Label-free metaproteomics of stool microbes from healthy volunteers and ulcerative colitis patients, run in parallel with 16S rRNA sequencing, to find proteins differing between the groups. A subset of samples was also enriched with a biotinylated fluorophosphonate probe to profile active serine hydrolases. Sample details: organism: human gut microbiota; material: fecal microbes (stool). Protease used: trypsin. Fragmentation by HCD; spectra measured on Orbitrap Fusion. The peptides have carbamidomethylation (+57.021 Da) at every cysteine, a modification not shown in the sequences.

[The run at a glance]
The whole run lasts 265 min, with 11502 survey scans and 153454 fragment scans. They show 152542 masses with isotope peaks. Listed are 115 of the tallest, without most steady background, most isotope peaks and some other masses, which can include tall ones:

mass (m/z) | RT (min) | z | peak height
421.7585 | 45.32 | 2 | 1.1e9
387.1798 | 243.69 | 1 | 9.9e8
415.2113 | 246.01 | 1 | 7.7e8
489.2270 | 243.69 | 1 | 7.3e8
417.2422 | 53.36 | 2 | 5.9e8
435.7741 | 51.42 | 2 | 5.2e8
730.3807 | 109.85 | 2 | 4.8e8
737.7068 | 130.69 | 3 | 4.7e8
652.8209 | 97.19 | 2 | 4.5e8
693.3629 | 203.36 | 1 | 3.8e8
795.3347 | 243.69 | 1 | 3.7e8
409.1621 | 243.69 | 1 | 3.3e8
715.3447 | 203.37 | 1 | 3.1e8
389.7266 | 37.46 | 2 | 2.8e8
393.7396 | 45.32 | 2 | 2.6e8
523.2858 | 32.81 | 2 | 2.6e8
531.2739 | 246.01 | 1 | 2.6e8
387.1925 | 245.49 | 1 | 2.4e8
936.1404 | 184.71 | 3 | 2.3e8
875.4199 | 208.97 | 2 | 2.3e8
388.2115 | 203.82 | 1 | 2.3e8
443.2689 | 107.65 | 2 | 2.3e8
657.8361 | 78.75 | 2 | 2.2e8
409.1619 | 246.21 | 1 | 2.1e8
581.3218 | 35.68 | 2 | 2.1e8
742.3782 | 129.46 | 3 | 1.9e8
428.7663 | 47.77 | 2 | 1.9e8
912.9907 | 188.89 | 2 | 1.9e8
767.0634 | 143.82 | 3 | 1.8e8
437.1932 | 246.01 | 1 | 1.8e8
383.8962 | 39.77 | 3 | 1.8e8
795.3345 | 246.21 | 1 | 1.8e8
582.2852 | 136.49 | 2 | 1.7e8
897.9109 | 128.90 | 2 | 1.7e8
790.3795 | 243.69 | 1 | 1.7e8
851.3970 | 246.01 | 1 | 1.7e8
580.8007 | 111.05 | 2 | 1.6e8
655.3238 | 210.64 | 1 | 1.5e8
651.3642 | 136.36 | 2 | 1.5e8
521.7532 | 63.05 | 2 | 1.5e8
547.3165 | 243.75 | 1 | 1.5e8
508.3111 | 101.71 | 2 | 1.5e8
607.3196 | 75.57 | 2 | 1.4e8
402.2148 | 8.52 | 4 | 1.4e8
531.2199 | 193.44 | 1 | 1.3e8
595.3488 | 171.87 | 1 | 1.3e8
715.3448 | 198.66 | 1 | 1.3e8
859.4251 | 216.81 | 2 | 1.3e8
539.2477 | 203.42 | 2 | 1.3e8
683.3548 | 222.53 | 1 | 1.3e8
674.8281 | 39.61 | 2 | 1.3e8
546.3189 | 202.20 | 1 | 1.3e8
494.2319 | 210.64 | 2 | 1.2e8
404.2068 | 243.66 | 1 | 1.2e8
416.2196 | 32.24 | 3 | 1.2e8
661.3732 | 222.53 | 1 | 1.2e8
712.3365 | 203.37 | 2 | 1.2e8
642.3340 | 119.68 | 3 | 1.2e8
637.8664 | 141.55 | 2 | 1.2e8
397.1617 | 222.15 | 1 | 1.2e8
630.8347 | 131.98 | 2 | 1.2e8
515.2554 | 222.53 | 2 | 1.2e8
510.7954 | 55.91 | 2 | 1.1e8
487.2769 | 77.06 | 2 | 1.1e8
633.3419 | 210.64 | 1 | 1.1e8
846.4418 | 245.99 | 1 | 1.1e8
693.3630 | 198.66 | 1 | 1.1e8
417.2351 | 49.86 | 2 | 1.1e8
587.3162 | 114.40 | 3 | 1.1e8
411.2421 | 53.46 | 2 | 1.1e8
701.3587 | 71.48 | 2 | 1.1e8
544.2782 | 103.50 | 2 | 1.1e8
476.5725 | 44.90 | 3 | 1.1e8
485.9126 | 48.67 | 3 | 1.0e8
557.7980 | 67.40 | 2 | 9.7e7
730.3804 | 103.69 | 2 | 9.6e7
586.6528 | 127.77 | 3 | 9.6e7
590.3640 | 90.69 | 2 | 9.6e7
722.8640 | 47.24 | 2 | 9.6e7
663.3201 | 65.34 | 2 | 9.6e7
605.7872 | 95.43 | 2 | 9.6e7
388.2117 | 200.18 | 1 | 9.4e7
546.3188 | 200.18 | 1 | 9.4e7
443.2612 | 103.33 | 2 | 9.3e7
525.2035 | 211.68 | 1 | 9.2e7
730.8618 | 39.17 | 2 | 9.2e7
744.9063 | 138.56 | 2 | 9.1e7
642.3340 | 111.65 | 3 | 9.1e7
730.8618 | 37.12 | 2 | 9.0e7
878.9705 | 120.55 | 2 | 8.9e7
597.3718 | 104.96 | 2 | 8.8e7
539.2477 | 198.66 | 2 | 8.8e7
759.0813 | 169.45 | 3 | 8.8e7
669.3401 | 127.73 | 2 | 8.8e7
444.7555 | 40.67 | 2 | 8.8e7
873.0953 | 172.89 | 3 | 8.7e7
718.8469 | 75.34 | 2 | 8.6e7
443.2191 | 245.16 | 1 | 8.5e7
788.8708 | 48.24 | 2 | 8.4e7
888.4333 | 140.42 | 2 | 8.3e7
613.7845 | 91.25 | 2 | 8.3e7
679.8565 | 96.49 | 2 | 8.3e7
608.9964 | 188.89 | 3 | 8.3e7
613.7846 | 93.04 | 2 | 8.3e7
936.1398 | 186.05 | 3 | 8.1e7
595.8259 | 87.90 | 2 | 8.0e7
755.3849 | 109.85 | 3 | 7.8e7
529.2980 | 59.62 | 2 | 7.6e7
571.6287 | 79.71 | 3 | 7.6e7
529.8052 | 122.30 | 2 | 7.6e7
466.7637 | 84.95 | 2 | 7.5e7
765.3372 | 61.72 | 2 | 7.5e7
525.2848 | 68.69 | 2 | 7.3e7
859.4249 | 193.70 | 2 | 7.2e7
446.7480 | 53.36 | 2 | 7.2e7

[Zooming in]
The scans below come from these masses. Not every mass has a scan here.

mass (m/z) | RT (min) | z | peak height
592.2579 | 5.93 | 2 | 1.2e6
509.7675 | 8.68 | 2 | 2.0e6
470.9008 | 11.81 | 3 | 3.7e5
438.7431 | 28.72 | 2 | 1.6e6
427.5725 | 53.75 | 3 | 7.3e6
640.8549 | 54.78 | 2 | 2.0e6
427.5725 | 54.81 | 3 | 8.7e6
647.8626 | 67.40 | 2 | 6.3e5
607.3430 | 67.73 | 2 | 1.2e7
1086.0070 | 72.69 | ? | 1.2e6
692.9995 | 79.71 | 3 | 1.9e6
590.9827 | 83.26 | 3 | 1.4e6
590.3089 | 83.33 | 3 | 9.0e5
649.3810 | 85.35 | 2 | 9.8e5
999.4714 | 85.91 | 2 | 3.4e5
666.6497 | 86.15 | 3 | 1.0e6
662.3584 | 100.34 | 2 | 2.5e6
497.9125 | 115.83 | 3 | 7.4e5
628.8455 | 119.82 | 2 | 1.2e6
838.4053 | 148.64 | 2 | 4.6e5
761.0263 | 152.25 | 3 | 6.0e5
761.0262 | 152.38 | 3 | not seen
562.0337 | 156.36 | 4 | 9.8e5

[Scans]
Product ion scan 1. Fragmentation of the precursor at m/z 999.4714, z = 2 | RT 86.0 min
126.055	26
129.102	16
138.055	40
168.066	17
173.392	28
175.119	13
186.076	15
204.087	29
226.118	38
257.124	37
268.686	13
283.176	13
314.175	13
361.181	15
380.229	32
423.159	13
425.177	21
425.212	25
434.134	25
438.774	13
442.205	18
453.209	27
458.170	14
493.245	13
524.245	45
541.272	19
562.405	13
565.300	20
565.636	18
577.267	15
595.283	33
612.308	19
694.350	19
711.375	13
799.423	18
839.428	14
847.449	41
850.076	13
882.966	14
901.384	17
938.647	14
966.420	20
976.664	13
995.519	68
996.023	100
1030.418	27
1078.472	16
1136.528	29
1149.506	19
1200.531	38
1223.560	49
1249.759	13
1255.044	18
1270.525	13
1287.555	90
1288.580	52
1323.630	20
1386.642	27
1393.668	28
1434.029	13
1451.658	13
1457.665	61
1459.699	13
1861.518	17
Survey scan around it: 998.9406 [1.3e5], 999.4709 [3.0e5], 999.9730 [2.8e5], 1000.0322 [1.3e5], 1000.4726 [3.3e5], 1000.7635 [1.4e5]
Ions assigned:
y11: 1287.56
y13: 1457.67
y11-CH4SO: 1223.56
b7-NH3: 524.25
y10: 1200.53
b3: 257.12
b8-NH3: 595.28
y10-CH4SO: 1136.53
y13-CH4SO: 1393.67
y12: 1386.64
y8: 1030.42
y3: 425.21
b6-NH3: 425.18
y8-CH4SO: 966.42
b9-NH3: 694.35
b7: 541.27
b8: 612.31
b6: 442.21
y7: 901.38
b9: 711.38
b16: 1459.70
y11-NH3: 1270.53
y1: 175.12
Match: AANAGGVAVSGLEM[+15.9949]SQNSYR, 0.99

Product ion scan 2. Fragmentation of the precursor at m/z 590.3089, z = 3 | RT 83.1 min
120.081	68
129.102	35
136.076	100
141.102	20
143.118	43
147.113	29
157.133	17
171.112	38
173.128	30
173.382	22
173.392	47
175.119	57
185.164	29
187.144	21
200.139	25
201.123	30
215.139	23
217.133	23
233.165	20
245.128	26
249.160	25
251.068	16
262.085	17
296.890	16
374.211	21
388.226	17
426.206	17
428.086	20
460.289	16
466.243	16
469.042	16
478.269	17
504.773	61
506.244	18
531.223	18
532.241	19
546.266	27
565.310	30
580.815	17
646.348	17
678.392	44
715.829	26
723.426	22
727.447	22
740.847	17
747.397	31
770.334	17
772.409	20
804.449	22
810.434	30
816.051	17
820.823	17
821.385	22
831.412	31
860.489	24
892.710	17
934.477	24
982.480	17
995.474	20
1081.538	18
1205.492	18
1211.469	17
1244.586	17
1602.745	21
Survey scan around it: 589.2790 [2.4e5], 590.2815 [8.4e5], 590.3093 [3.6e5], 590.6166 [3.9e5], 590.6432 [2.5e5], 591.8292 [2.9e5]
Ions assigned:
Y immonium: 136.08
y1: 175.12
b7: 678.39
a2: 143.12
b2: 171.11
y6: 831.41
b6: 565.31
y8++: 546.27
b8++: 388.23
b5: 466.24
Match: VASHAVLPYDQYLHR, 0.75

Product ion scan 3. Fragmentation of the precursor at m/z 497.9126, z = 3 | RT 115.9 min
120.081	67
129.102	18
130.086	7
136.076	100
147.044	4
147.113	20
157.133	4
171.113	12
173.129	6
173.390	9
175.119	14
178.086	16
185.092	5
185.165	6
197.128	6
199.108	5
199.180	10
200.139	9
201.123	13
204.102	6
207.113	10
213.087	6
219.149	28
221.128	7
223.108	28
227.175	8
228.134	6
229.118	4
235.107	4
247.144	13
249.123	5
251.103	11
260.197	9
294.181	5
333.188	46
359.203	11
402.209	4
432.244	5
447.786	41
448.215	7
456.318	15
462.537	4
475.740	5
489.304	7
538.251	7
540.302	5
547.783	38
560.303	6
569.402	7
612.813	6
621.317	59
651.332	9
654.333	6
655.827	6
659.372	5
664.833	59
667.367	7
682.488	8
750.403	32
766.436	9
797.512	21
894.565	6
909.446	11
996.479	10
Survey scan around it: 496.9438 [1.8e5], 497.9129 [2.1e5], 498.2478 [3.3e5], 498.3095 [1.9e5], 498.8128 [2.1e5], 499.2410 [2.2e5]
Ions assigned:
Y immonium: 136.08
F immonium: 120.08
y10++: 621.32
y11++: 664.83
y3: 333.19
y9++: 547.78
a2: 223.11
y1: 175.12
y6++: 359.20
b2: 251.10
SF-CO internal: 207.11
FT-CO internal: 221.13
y4: 448.22
y11-H2O++: 655.83
FT internal: 249.12
SF internal: 235.11
Match: YSFTFELRDTGR, 0.99

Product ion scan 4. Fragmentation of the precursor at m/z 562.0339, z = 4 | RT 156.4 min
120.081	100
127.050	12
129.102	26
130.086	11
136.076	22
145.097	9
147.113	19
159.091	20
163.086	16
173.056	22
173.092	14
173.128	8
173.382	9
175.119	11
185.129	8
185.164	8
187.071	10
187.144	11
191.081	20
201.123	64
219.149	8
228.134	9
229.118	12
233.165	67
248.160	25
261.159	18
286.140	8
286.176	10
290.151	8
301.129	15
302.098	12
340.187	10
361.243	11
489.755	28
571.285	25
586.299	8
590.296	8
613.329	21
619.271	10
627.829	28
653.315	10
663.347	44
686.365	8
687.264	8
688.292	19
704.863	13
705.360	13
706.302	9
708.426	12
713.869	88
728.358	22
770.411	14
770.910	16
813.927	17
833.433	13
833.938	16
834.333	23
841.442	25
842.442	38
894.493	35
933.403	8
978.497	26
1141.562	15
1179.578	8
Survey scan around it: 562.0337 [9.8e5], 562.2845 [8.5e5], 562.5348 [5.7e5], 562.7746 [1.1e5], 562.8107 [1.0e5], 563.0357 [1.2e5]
Ions assigned: no assignments
Match: no reliable match

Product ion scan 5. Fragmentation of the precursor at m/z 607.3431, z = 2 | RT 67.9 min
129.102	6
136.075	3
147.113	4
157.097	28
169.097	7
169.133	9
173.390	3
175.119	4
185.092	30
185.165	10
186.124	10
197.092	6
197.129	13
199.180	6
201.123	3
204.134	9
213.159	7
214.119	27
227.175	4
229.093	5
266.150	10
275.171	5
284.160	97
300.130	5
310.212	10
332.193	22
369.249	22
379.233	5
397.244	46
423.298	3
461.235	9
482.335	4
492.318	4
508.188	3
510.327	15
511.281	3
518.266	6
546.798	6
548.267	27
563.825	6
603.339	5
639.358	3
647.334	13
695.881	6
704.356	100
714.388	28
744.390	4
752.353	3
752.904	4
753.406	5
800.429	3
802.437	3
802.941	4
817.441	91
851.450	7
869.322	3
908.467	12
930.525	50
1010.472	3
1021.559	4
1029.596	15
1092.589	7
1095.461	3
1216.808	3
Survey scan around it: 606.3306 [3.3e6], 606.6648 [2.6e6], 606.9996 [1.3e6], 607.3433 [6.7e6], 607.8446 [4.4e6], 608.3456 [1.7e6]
Ions assigned:
y8: 704.36
b3: 284.16
y9: 817.44
y10: 930.53
b4: 397.24
b2: 185.09
a2: 157.10
y6: 548.27
a4: 369.25
y4: 332.19
b5: 510.33
y11: 1029.60
PV internal: 197.13
y7: 647.33
PVI internal: 310.21
b3-H2O: 266.15
y2-H2O: 186.12
VI-CO internal: 185.17
y2: 204.13
PV-CO internal: 169.13
y5: 461.24
VI internal: 213.16
y12++: 563.83
IL-CO internal: 199.18
y1-H2O: 129.10
b4-H2O: 379.23
y3: 275.17
a5: 482.34
IL internal: 227.18
y1: 147.11
b5-H2O: 492.32
PVIL internal: 423.30
Match: SPVILGVSEGAGK, 0.99

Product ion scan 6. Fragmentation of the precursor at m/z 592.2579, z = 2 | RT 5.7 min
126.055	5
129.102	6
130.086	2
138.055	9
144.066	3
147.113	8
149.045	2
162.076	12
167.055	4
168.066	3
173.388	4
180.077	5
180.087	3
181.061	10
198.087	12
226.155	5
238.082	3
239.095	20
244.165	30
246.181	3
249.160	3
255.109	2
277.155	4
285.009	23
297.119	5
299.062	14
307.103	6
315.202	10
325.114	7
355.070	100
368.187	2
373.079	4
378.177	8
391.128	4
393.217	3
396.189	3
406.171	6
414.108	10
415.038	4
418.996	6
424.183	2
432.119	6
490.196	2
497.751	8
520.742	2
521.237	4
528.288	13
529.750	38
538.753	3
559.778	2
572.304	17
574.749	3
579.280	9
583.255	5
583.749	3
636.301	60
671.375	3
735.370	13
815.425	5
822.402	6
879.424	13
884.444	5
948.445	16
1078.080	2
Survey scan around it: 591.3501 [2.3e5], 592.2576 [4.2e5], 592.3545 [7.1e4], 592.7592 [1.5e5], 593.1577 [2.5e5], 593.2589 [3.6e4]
Ions assigned: no assignments
Match: no peptide assigned

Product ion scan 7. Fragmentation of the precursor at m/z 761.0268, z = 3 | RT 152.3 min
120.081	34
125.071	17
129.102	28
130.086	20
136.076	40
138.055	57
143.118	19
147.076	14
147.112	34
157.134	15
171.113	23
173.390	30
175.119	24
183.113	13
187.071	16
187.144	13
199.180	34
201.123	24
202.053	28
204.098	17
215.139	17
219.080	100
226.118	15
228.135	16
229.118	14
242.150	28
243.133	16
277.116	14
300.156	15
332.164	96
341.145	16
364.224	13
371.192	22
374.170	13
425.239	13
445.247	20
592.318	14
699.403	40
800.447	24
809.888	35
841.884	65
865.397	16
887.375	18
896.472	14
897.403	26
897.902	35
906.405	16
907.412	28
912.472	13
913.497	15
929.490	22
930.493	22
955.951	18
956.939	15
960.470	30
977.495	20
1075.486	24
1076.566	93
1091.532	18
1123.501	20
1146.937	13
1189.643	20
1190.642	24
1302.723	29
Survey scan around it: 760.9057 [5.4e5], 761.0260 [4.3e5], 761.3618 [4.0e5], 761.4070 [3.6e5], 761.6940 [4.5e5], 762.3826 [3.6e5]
Ions assigned:
y13++: 841.88
Y immonium: 136.08
y14-NH3++: 897.90
y13-CH4SO++: 809.89
F immonium: 120.08
b3: 242.15
y14-H2O++: 897.40
y1: 175.12
b4: 371.19
y8: 1123.50
y6: 887.38
y14++: 906.41
GLE internal: 300.16
EPF internal: 374.17
Match: AGLEVEPFESVHVYELM[+15.9949]CR, 0.90
Probably co-isolated: AM[+15.9949]LLFETPQDVLK (2+), giving y1 147.11, b2 219.08, b3 332.16, b4 445.25, b5 592.32, y6 699.40, y7 800.45, y8 929.49, y9 1076.57, y10 1189.64, y11 1302.72

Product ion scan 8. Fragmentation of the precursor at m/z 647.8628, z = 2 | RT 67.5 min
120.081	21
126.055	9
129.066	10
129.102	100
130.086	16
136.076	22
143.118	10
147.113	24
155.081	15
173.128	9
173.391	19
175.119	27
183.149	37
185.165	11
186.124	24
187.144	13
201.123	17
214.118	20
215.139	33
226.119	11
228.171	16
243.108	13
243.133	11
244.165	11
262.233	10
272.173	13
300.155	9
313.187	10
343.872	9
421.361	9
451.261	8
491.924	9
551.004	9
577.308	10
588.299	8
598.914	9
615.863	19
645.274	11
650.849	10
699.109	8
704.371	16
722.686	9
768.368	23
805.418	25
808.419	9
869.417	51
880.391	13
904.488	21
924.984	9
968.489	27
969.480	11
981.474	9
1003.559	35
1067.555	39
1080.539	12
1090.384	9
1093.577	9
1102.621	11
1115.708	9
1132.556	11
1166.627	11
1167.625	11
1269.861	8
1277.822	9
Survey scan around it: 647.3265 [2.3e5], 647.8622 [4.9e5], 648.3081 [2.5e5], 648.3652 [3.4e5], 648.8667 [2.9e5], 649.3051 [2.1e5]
Ions assigned:
y7: 869.42
y9: 1067.56
y9-CH4SO: 1003.56
y8: 968.49
y1: 175.12
y7-CH4SO: 805.42
y6: 768.37
y8-CH4SO: 904.49
F immonium: 120.08
precursor-CH4SO++: 615.86
b2: 228.17
y6-CH4SO: 704.37
y10 isotope: 1167.63
y10: 1166.63
y10-CH4SO: 1102.62
GIE internal: 300.16
Match: KVVVTGIEM[+15.9949]FR, 0.80 / KVVVTGVE[+14.0157]M[+15.9949]FR, 0.10

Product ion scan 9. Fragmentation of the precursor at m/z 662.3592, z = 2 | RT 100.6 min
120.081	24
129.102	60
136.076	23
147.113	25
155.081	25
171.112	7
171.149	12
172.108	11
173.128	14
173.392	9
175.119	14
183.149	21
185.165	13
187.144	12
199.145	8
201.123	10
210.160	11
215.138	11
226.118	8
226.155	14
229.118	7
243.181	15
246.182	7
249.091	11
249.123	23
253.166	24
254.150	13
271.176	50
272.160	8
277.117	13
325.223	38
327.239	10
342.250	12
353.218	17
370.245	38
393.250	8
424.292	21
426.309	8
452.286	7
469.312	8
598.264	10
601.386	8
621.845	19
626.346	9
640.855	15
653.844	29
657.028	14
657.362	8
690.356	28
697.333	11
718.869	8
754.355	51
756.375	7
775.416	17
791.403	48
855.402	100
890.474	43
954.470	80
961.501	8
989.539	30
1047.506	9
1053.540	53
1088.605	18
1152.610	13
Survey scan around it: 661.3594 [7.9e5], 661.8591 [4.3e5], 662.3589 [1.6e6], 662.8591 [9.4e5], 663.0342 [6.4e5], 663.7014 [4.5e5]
Ions assigned:
y7: 855.40
y8: 954.47
y9: 1053.54
y6: 754.36
b2: 271.18
y7-CH4SO: 791.40
y8-CH4SO: 890.47
b3: 370.25
y9-CH4SO: 989.54
precursor-NH3++: 653.84
y6-CH4SO: 690.36
b2-H2O: 253.17
F immonium: 120.08
y10-CH4SO: 1088.61
b3-NH3: 353.22
a2: 243.18
y1: 175.12
VT-CO internal: 173.13
b2-NH3: 254.15
y10: 1152.61
a3: 342.25
VV-CO internal: 171.15
b1: 172.11
y5: 697.33
VT internal: 201.12
y4: 598.26
b4: 469.31
VV internal: 199.15
b4-NH3: 452.29
VE internal: 229.12
Match: [+43.0058]-KVVVTGVEM[+15.9949]FR, 0.90

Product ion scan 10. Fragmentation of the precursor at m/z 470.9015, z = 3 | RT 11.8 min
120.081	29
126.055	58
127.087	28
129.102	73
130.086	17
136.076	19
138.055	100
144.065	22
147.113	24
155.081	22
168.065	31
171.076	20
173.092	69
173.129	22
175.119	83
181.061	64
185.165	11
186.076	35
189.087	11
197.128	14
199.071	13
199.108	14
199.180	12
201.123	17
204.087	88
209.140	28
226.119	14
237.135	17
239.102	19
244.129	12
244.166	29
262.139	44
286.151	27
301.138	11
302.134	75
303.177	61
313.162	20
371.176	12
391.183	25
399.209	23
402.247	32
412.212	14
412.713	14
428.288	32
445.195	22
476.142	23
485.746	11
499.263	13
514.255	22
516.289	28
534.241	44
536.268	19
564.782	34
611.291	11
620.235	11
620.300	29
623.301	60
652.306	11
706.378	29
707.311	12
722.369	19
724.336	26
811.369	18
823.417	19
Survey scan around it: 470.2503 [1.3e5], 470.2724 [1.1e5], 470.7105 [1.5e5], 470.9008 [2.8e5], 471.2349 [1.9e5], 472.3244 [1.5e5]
Ions assigned:
y1: 175.12
y5: 623.30
y10++: 564.78
y11-NH3++: 620.30
F immonium: 120.08
a2: 127.09
y3: 399.21
b2: 155.08
y9++: 514.26
y7: 823.42
y6: 722.37
y4: 536.27
y7++ isotope: 412.71
y7++: 412.21
y8++: 485.75
Match: GPQTGFTVSHSHR, 0.99

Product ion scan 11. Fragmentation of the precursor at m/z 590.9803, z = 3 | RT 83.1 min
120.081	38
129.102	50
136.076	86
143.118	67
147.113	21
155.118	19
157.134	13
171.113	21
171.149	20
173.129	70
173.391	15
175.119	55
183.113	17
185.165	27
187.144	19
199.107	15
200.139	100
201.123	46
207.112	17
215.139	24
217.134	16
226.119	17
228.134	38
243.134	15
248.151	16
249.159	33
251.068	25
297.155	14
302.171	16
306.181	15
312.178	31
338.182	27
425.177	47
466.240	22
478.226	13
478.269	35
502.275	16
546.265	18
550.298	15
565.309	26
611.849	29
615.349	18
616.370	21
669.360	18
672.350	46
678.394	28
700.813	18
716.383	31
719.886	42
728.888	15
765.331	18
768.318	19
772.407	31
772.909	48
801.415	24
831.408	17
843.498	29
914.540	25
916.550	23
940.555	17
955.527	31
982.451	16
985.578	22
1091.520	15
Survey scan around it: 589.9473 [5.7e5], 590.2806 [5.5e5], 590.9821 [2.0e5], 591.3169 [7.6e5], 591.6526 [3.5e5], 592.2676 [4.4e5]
Ions assigned:
Y immonium: 136.08
a2: 143.12
y1: 175.12
y5: 716.38
y2: 312.18
b7: 678.39
b6: 565.31
b5: 466.24
b2: 171.11
y8++: 546.27
y6: 831.41
y8: 1091.52
Match: VASHAVLPYDQYLHR selected as M+2, 0.90 / NLSIDDQAAQVDVVKR, 0.05

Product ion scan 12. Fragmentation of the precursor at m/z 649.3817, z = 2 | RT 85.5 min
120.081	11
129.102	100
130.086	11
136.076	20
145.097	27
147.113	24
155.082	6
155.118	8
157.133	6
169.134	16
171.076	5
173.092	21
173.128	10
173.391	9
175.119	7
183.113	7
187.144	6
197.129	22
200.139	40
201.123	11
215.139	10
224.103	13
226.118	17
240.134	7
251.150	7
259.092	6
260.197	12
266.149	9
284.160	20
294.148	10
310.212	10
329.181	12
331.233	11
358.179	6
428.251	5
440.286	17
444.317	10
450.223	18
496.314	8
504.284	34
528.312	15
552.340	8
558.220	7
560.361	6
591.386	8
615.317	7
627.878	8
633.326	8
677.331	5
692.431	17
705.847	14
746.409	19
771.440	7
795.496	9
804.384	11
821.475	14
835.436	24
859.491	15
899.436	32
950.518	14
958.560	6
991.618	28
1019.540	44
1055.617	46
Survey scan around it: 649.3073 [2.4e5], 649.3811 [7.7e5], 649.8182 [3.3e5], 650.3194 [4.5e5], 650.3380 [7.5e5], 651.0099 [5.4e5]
Ions assigned:
y1-H2O: 129.10
y9: 1055.62
y4: 504.28
y9-CH4SO: 991.62
y1: 147.11
y6: 746.41
y4-CH4SO: 440.29
b2-NH3: 226.12
y7: 859.49
y9++: 528.31
y1-NH3: 130.09
PVI internal: 310.21
y2: 294.15
y7-CH4SO: 795.50
PVILE internal: 552.34
y5: 633.33
y9-CH4SO++: 496.31
y5-H2O: 615.32
y8: 958.56
PIM[+15.9949] internal: 358.18
Match: [+43.0058]-AKPVILEPIM[+15.9949]K, 0.90

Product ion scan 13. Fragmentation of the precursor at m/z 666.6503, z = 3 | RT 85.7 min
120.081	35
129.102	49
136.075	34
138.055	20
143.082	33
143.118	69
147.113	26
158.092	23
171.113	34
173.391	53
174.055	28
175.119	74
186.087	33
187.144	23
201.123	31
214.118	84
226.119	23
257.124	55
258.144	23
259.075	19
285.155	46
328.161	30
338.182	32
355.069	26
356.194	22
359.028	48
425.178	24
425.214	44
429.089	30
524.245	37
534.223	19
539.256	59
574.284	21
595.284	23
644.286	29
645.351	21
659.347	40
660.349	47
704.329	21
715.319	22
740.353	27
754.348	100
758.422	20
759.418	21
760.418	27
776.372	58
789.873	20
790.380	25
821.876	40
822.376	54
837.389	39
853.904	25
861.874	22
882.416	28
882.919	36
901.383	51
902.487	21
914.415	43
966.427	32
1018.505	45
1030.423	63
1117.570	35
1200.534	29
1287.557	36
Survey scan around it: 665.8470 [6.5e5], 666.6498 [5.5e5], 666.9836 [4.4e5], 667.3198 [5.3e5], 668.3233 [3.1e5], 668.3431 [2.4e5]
The same neutral mass as scan 1, in a different charge state and at about the same time. Recurring here: scan 1's b3, y1, y3, y7, y8, y10 and y11.
Ions assigned:
y6: 754.35
GGV internal: 214.12
y1: 175.12
y8: 1030.42
y4: 539.26
b3: 257.12
y7: 901.38
AGGV internal: 285.16
y3: 425.21
y7-CH4SO: 837.39
b7-NH3: 524.25
y11: 1287.56
Y immonium: 136.08
AGG internal: 186.09
b2: 143.08
y2: 338.18
y8-CH4SO: 966.43
b4: 328.16
y10: 1200.53
y11++: 644.29
b6-NH3: 425.18
b8-NH3: 595.28
y1-NH3: 158.09
AVS internal: 258.14
Match: AANAGGVAVSGLEM[+15.9949]SQNSYR, 0.99

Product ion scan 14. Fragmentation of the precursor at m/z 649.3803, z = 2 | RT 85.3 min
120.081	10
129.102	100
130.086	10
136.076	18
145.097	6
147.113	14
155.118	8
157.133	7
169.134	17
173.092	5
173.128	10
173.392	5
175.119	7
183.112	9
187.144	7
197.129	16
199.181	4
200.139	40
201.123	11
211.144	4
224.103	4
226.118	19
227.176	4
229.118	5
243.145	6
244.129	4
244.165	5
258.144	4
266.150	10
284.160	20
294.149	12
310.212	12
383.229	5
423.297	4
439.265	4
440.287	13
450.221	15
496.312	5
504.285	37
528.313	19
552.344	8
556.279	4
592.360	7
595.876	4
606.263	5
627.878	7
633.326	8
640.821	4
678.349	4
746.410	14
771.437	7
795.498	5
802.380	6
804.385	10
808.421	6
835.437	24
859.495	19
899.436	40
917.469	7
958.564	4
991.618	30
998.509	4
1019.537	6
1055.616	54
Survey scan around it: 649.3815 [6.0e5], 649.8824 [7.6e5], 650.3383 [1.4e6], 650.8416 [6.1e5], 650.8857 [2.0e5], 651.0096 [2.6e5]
The same precursor as scan 12 and at about the same time. Shared peaks include scan 12's y2, y4, y5, y6, y7, y8, y9 and y9++.
Ions assigned:
y1-H2O: 129.10
y9: 1055.62
y4: 504.29
y9-CH4SO: 991.62
b2-NH3: 226.12
y9++: 528.31
y7: 859.50
y6: 746.41
y1: 147.11
y4-CH4SO: 440.29
y2: 294.15
PVI internal: 310.21
y1-NH3: 130.09
y5: 633.33
b5: 552.34
y10++: 592.36
b2: 243.15
y7-CH4SO: 795.50
y9-CH4SO++: 496.31
y8: 958.56
b4: 439.27
PVIL internal: 423.30
Match: [+43.0058]-AKPVILEPIM[+15.9949]K, 0.85

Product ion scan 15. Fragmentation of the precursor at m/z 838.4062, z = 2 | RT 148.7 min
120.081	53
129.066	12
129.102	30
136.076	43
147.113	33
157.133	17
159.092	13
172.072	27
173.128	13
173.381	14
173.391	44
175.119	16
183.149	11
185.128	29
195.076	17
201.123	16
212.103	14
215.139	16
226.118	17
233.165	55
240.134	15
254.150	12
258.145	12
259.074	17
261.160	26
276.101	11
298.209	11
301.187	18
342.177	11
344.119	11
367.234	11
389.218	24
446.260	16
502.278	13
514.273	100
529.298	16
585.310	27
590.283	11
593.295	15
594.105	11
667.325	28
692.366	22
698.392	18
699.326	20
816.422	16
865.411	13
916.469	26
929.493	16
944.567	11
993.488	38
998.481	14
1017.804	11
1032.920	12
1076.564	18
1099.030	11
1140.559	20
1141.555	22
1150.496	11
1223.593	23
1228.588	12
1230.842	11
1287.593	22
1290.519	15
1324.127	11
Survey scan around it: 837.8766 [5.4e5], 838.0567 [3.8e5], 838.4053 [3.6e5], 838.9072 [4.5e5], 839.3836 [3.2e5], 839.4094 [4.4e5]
Ions assigned:
a2: 233.17
F immonium: 120.08
y9: 993.49
y1: 147.11
y1-H2O: 129.10
b2: 261.16
b3: 389.22
y11-CH4SO: 1223.59
y6: 692.37
y10 isotope: 1141.56
y12-H2O++: 699.33
y10: 1140.56
y10-CH4SO: 1076.56
y4: 446.26
y5-CH4SO: 529.30
y9-CH4SO: 929.49
y5: 593.30
y2-H2O: 258.15
Match: FIQM[+15.9949]FSDVVM[+15.9949]GIEK, 0.99

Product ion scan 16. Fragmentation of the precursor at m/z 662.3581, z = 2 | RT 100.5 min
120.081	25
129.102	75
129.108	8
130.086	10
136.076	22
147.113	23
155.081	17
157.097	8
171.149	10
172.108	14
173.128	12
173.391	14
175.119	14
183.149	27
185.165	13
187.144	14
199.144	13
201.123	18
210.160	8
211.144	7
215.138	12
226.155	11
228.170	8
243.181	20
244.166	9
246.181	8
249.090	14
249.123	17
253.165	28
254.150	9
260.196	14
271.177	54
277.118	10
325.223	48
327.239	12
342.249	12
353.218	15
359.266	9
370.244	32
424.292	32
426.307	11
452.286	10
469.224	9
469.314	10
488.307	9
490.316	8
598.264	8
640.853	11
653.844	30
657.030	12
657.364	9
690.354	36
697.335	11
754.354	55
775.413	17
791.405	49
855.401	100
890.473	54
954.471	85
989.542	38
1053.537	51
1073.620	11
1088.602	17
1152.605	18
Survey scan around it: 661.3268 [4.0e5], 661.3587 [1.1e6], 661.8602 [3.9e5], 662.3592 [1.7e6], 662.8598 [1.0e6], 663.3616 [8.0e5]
The same precursor as scan 9 and at about the same time. Shared peaks include that scan's y1, y4, y5, y6, y7, y8, y9 and y10.
Ions assigned:
y7: 855.40
y8: 954.47
GV-CO internal: 129.10
y6: 754.35
b2: 271.18
y8-CH4SO: 890.47
y9: 1053.54
y7-CH4SO: 791.41
y9-CH4SO: 989.54
y6-CH4SO: 690.35
b3: 370.24
precursor-NH3++: 653.84
b2-H2O: 253.17
F immonium: 120.08
a2: 243.18
VT internal: 201.12
y10: 1152.61
y10-CH4SO: 1088.60
b3-NH3: 353.22
y1: 175.12
b1: 172.11
VV internal: 199.14
VT-CO internal: 173.13
a3: 342.25
y5: 697.34
VV-CO internal: 171.15
b4-NH3: 452.29
b4: 469.31
b2-NH3: 254.15
y3: 469.22
GV internal: 157.10
y4: 598.26
Match: [+43.0058]-KVVVTGVEM[+15.9949]FR, 0.90

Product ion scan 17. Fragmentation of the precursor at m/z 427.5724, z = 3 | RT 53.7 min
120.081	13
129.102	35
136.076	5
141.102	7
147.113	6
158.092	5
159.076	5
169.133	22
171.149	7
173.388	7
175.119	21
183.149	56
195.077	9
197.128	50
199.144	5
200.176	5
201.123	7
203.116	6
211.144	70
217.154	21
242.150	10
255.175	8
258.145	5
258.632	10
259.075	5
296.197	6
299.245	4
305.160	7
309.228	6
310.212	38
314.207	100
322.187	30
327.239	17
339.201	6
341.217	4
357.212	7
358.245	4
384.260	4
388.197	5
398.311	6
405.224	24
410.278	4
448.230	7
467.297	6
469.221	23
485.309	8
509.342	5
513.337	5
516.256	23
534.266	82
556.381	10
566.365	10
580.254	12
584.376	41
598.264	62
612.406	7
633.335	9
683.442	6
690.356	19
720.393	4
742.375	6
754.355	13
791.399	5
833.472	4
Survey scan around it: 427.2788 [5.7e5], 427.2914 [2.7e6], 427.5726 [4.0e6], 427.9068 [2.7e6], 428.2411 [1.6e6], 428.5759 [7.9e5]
Against scan 16, the neutral mass is about 43.01 Da lighter. The peaks in common include that scan's y1, y3, y4 and y6. Moved by the same mass: scan 16's b3 to 327.24.
Ions assigned:
y4-CH4SO: 534.27
b2-NH3: 211.14
y4: 598.26
b6: 584.38
b3-NH3: 310.21
y2: 322.19
y3-CH4SO: 405.22
y3: 469.22
y1: 175.12
y6-CH4SO: 690.36
b3: 327.24
F immonium: 120.08
y6: 754.36
y4-H2O: 580.25
a6: 556.38
b6-H2O: 566.37
y5-CH4SO: 633.34
b5-H2O++: 255.18
VVTG internal: 357.21
y2-NH3: 305.16
b3-H2O: 309.23
b7: 683.44
y7-CH4SO: 791.40
y1-NH3: 158.09
b5-H2O: 509.34
VTG internal: 258.15
a2: 200.18
a3: 299.25
Match: KVVVTGVEM[+15.9949]FR, 0.99

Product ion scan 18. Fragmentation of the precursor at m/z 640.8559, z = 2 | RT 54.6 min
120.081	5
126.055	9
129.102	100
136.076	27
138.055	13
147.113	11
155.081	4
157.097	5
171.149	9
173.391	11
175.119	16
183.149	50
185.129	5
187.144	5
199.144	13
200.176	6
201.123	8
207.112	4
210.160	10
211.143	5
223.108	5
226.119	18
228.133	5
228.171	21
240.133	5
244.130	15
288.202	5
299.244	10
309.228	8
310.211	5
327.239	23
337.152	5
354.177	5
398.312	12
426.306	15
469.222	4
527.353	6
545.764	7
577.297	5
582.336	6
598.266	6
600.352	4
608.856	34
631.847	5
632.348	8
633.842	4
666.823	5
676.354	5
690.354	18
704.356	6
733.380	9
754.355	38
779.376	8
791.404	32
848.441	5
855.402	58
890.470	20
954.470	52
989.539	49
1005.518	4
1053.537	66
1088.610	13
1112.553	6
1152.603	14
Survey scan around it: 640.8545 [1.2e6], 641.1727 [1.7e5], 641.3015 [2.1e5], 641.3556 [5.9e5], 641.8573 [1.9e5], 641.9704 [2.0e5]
Same neutral mass as scan 17, in a different charge state. The peaks in common include that scan's b3, y1, y3, y4 and y6.
Ions assigned:
y9: 1053.54
y7: 855.40
y8: 954.47
y9-CH4SO: 989.54
y6: 754.36
precursor-CH4SO++: 608.86
y7-CH4SO: 791.40
b3: 327.24
b2: 228.17
y8-CH4SO: 890.47
y6-CH4SO: 690.35
y1: 175.12
b4: 426.31
y10: 1152.60
y10-CH4SO: 1088.61
a4: 398.31
a3: 299.24
b2-H2O: 210.16
b3-H2O: 309.23
precursor-H2O++ isotope: 632.35
a2: 200.18
y4: 598.27
b5: 527.35
b2-NH3: 211.14
precursor-H2O++: 631.85
F immonium: 120.08
b3-NH3: 310.21
y3: 469.22
Match: KVVVTGVEM[+15.9949]FR, 0.99

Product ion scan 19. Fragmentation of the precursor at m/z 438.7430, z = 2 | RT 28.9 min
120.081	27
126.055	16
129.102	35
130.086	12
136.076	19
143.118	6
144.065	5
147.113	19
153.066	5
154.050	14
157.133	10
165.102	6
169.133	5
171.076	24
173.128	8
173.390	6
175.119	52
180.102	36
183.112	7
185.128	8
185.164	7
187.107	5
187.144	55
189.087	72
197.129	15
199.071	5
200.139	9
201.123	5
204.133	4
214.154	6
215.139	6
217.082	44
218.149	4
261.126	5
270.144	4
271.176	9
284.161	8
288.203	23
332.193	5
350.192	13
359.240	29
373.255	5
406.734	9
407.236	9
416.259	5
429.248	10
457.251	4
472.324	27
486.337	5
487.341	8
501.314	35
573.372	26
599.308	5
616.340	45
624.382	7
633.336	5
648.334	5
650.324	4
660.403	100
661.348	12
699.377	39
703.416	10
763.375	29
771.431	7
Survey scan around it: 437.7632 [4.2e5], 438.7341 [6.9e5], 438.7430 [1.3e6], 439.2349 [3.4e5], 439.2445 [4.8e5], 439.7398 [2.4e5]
Ions assigned:
y6: 660.40
a2: 189.09
y1: 175.12
b2: 217.08
y3: 359.24
y4: 472.32
y5: 573.37
y2: 288.20
y2-NH3: 271.18
y7-H2O: 771.43
b2-H2O: 199.07
Match: SESTLALR, 0.99

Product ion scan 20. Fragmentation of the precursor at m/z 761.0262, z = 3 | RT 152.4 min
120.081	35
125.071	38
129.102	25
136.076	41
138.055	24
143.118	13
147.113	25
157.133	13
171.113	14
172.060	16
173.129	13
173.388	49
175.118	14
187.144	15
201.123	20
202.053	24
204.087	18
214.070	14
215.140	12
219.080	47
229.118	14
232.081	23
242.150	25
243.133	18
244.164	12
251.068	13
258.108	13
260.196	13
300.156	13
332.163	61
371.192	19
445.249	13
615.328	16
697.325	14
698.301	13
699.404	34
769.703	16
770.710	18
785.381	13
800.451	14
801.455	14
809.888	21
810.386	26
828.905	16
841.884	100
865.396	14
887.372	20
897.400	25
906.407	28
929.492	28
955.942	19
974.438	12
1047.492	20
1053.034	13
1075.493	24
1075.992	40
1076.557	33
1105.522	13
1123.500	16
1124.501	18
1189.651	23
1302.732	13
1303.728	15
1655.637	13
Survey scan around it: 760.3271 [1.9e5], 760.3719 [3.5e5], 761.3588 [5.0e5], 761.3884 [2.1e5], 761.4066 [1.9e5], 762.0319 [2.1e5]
The same precursor as scan 7 and at about the same time. Recurring here: scan 7's b3, b4, y1, y6, y8, y13++ and y14++.
Ions assigned:
y13++: 841.88
Y immonium: 136.08
F immonium: 120.08
y14++: 906.41
y13-CH4SO++ isotope: 810.39
b3: 242.15
y14-H2O++: 897.40
y13-CH4SO++: 809.89
y6: 887.37
b4: 371.19
y15++: 955.94
y8 isotope: 1124.50
y8: 1123.50
PFESVH internal: 697.33
y1: 175.12
y18++: 1105.52
GLE internal: 300.16
Match: AGLEVEPFESVHVYELM[+15.9949]CR, 0.90
Probably co-isolated: AM[+15.9949]LLFETPQDVLK (2+), giving y1 147.11, b2 219.08, y2 260.20, b3 332.16, b4 445.25, y6 699.40, y7 800.45, y8 929.49, y9 1076.56, y10 1189.65, y11 1302.73

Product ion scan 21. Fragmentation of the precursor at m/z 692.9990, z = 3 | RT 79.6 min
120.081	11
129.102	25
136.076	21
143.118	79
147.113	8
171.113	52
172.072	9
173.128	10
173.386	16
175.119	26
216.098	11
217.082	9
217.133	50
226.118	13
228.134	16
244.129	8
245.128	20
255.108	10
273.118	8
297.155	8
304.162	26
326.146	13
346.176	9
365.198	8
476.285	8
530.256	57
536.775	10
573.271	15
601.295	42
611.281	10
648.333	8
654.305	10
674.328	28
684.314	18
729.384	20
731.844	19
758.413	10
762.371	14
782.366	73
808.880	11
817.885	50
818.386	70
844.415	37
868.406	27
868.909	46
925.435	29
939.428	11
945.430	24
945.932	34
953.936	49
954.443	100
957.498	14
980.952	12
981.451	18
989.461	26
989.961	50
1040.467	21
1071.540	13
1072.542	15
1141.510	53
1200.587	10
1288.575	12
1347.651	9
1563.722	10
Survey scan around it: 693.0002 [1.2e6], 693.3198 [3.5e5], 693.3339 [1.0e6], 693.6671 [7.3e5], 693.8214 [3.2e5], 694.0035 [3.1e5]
Ions assigned:
y14++ isotope: 954.44
a2: 143.12
b2: 171.11
y15++ isotope: 989.96
y14++: 953.94
y14-NH3++ isotope: 945.93
y1: 175.12
y15++: 989.46
y14-NH3++: 945.43
Y immonium: 136.08
y8: 1040.47
y15-NH3++ isotope: 981.45
y15-NH3++: 980.95
y13++: 808.88
b9: 1200.59
Match: VAS[+203.0794]ISGRYYAMDRDNR, 0.35

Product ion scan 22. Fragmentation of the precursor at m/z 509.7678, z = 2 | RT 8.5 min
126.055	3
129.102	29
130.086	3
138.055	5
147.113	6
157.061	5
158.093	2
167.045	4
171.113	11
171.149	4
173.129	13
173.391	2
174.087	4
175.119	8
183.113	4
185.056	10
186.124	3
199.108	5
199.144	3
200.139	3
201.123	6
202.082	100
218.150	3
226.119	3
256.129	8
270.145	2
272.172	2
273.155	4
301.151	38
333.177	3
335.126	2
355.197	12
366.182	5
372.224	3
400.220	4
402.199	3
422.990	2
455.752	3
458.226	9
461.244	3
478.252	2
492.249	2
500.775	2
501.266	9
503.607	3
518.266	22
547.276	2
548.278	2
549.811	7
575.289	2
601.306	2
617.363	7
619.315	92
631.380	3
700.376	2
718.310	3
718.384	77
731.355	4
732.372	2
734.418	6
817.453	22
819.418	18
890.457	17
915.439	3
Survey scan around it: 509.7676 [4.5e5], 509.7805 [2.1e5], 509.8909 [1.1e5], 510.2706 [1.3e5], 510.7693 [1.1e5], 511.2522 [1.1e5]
Ions assigned: no assignments
Match: none found

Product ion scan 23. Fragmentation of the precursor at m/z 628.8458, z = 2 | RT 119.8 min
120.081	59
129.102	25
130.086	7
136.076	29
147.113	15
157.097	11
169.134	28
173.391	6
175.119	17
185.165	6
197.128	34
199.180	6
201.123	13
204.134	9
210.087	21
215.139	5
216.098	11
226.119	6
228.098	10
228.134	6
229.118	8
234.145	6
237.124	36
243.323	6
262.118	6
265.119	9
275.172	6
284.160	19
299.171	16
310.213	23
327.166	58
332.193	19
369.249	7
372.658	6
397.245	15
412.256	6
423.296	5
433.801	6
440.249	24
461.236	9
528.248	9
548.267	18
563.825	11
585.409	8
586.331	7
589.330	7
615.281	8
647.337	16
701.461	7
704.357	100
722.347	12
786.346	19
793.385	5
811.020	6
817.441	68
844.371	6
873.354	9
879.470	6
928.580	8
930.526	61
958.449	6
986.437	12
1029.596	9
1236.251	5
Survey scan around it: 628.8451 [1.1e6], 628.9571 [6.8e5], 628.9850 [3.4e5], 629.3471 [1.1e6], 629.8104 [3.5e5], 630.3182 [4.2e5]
Against scan 5, the neutral mass is about 43.01 Da heavier. Recurring here: that scan's y5, y6, y7, y8, y9, y10, y11 and y12++. Shifted by that mass: that scan's b2 to 228.10, b3 to 327.17, b4 to 440.25.
Ions assigned:
y8: 704.36
y9: 817.44
y10: 930.53
b3: 327.17
PV internal: 197.13
PV-CO internal: 169.13
y1-H2O: 129.10
b4: 440.25
PVI internal: 310.21
b2-H2O: 210.09
y4: 332.19
y6: 548.27
a3: 299.17
y7: 647.34
y1: 147.11
y12++: 563.83
GV internal: 157.10
b2: 228.10
y11: 1029.60
y2: 204.13
y5: 461.24
y1-NH3: 130.09
y3: 275.17
a4: 412.26
PVIL internal: 423.30
Match: [+43.0058]-SPVILGVSEGAGK, 0.90

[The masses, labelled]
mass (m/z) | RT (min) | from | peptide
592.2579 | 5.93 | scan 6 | not assigned
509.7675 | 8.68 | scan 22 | not assigned
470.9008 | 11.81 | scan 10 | GPQTGFTVSHSHR
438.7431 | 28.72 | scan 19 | SESTLALR
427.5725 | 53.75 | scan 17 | KVVVTGVEM[+15.9949]FR
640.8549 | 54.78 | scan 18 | KVVVTGVEM[+15.9949]FR
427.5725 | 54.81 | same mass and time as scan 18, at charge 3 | KVVVTGVEM[+15.9949]FR
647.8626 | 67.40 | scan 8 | KVVVTGIEM[+15.9949]FR (uncertain)
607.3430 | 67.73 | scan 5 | SPVILGVSEGAGK
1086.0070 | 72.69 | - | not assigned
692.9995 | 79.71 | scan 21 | VAS[+203.0794]ISGRYYAMDRDNR (only a guess)
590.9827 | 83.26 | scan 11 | VASHAVLPYDQYLHR selected as M+2
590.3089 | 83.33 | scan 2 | VASHAVLPYDQYLHR (uncertain)
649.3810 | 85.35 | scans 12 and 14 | [+43.0058]-AKPVILEPIM[+15.9949]K
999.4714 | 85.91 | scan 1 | AANAGGVAVSGLEM[+15.9949]SQNSYR
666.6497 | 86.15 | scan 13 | AANAGGVAVSGLEM[+15.9949]SQNSYR
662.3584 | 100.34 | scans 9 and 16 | [+43.0058]-KVVVTGVEM[+15.9949]FR
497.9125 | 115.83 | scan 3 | YSFTFELRDTGR
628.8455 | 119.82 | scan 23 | [+43.0058]-SPVILGVSEGAGK
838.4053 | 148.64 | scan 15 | FIQM[+15.9949]FSDVVM[+15.9949]GIEK
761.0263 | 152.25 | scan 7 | AGLEVEPFESVHVYELM[+15.9949]CR
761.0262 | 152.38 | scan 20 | AGLEVEPFESVHVYELM[+15.9949]CR
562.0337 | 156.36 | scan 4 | not assigned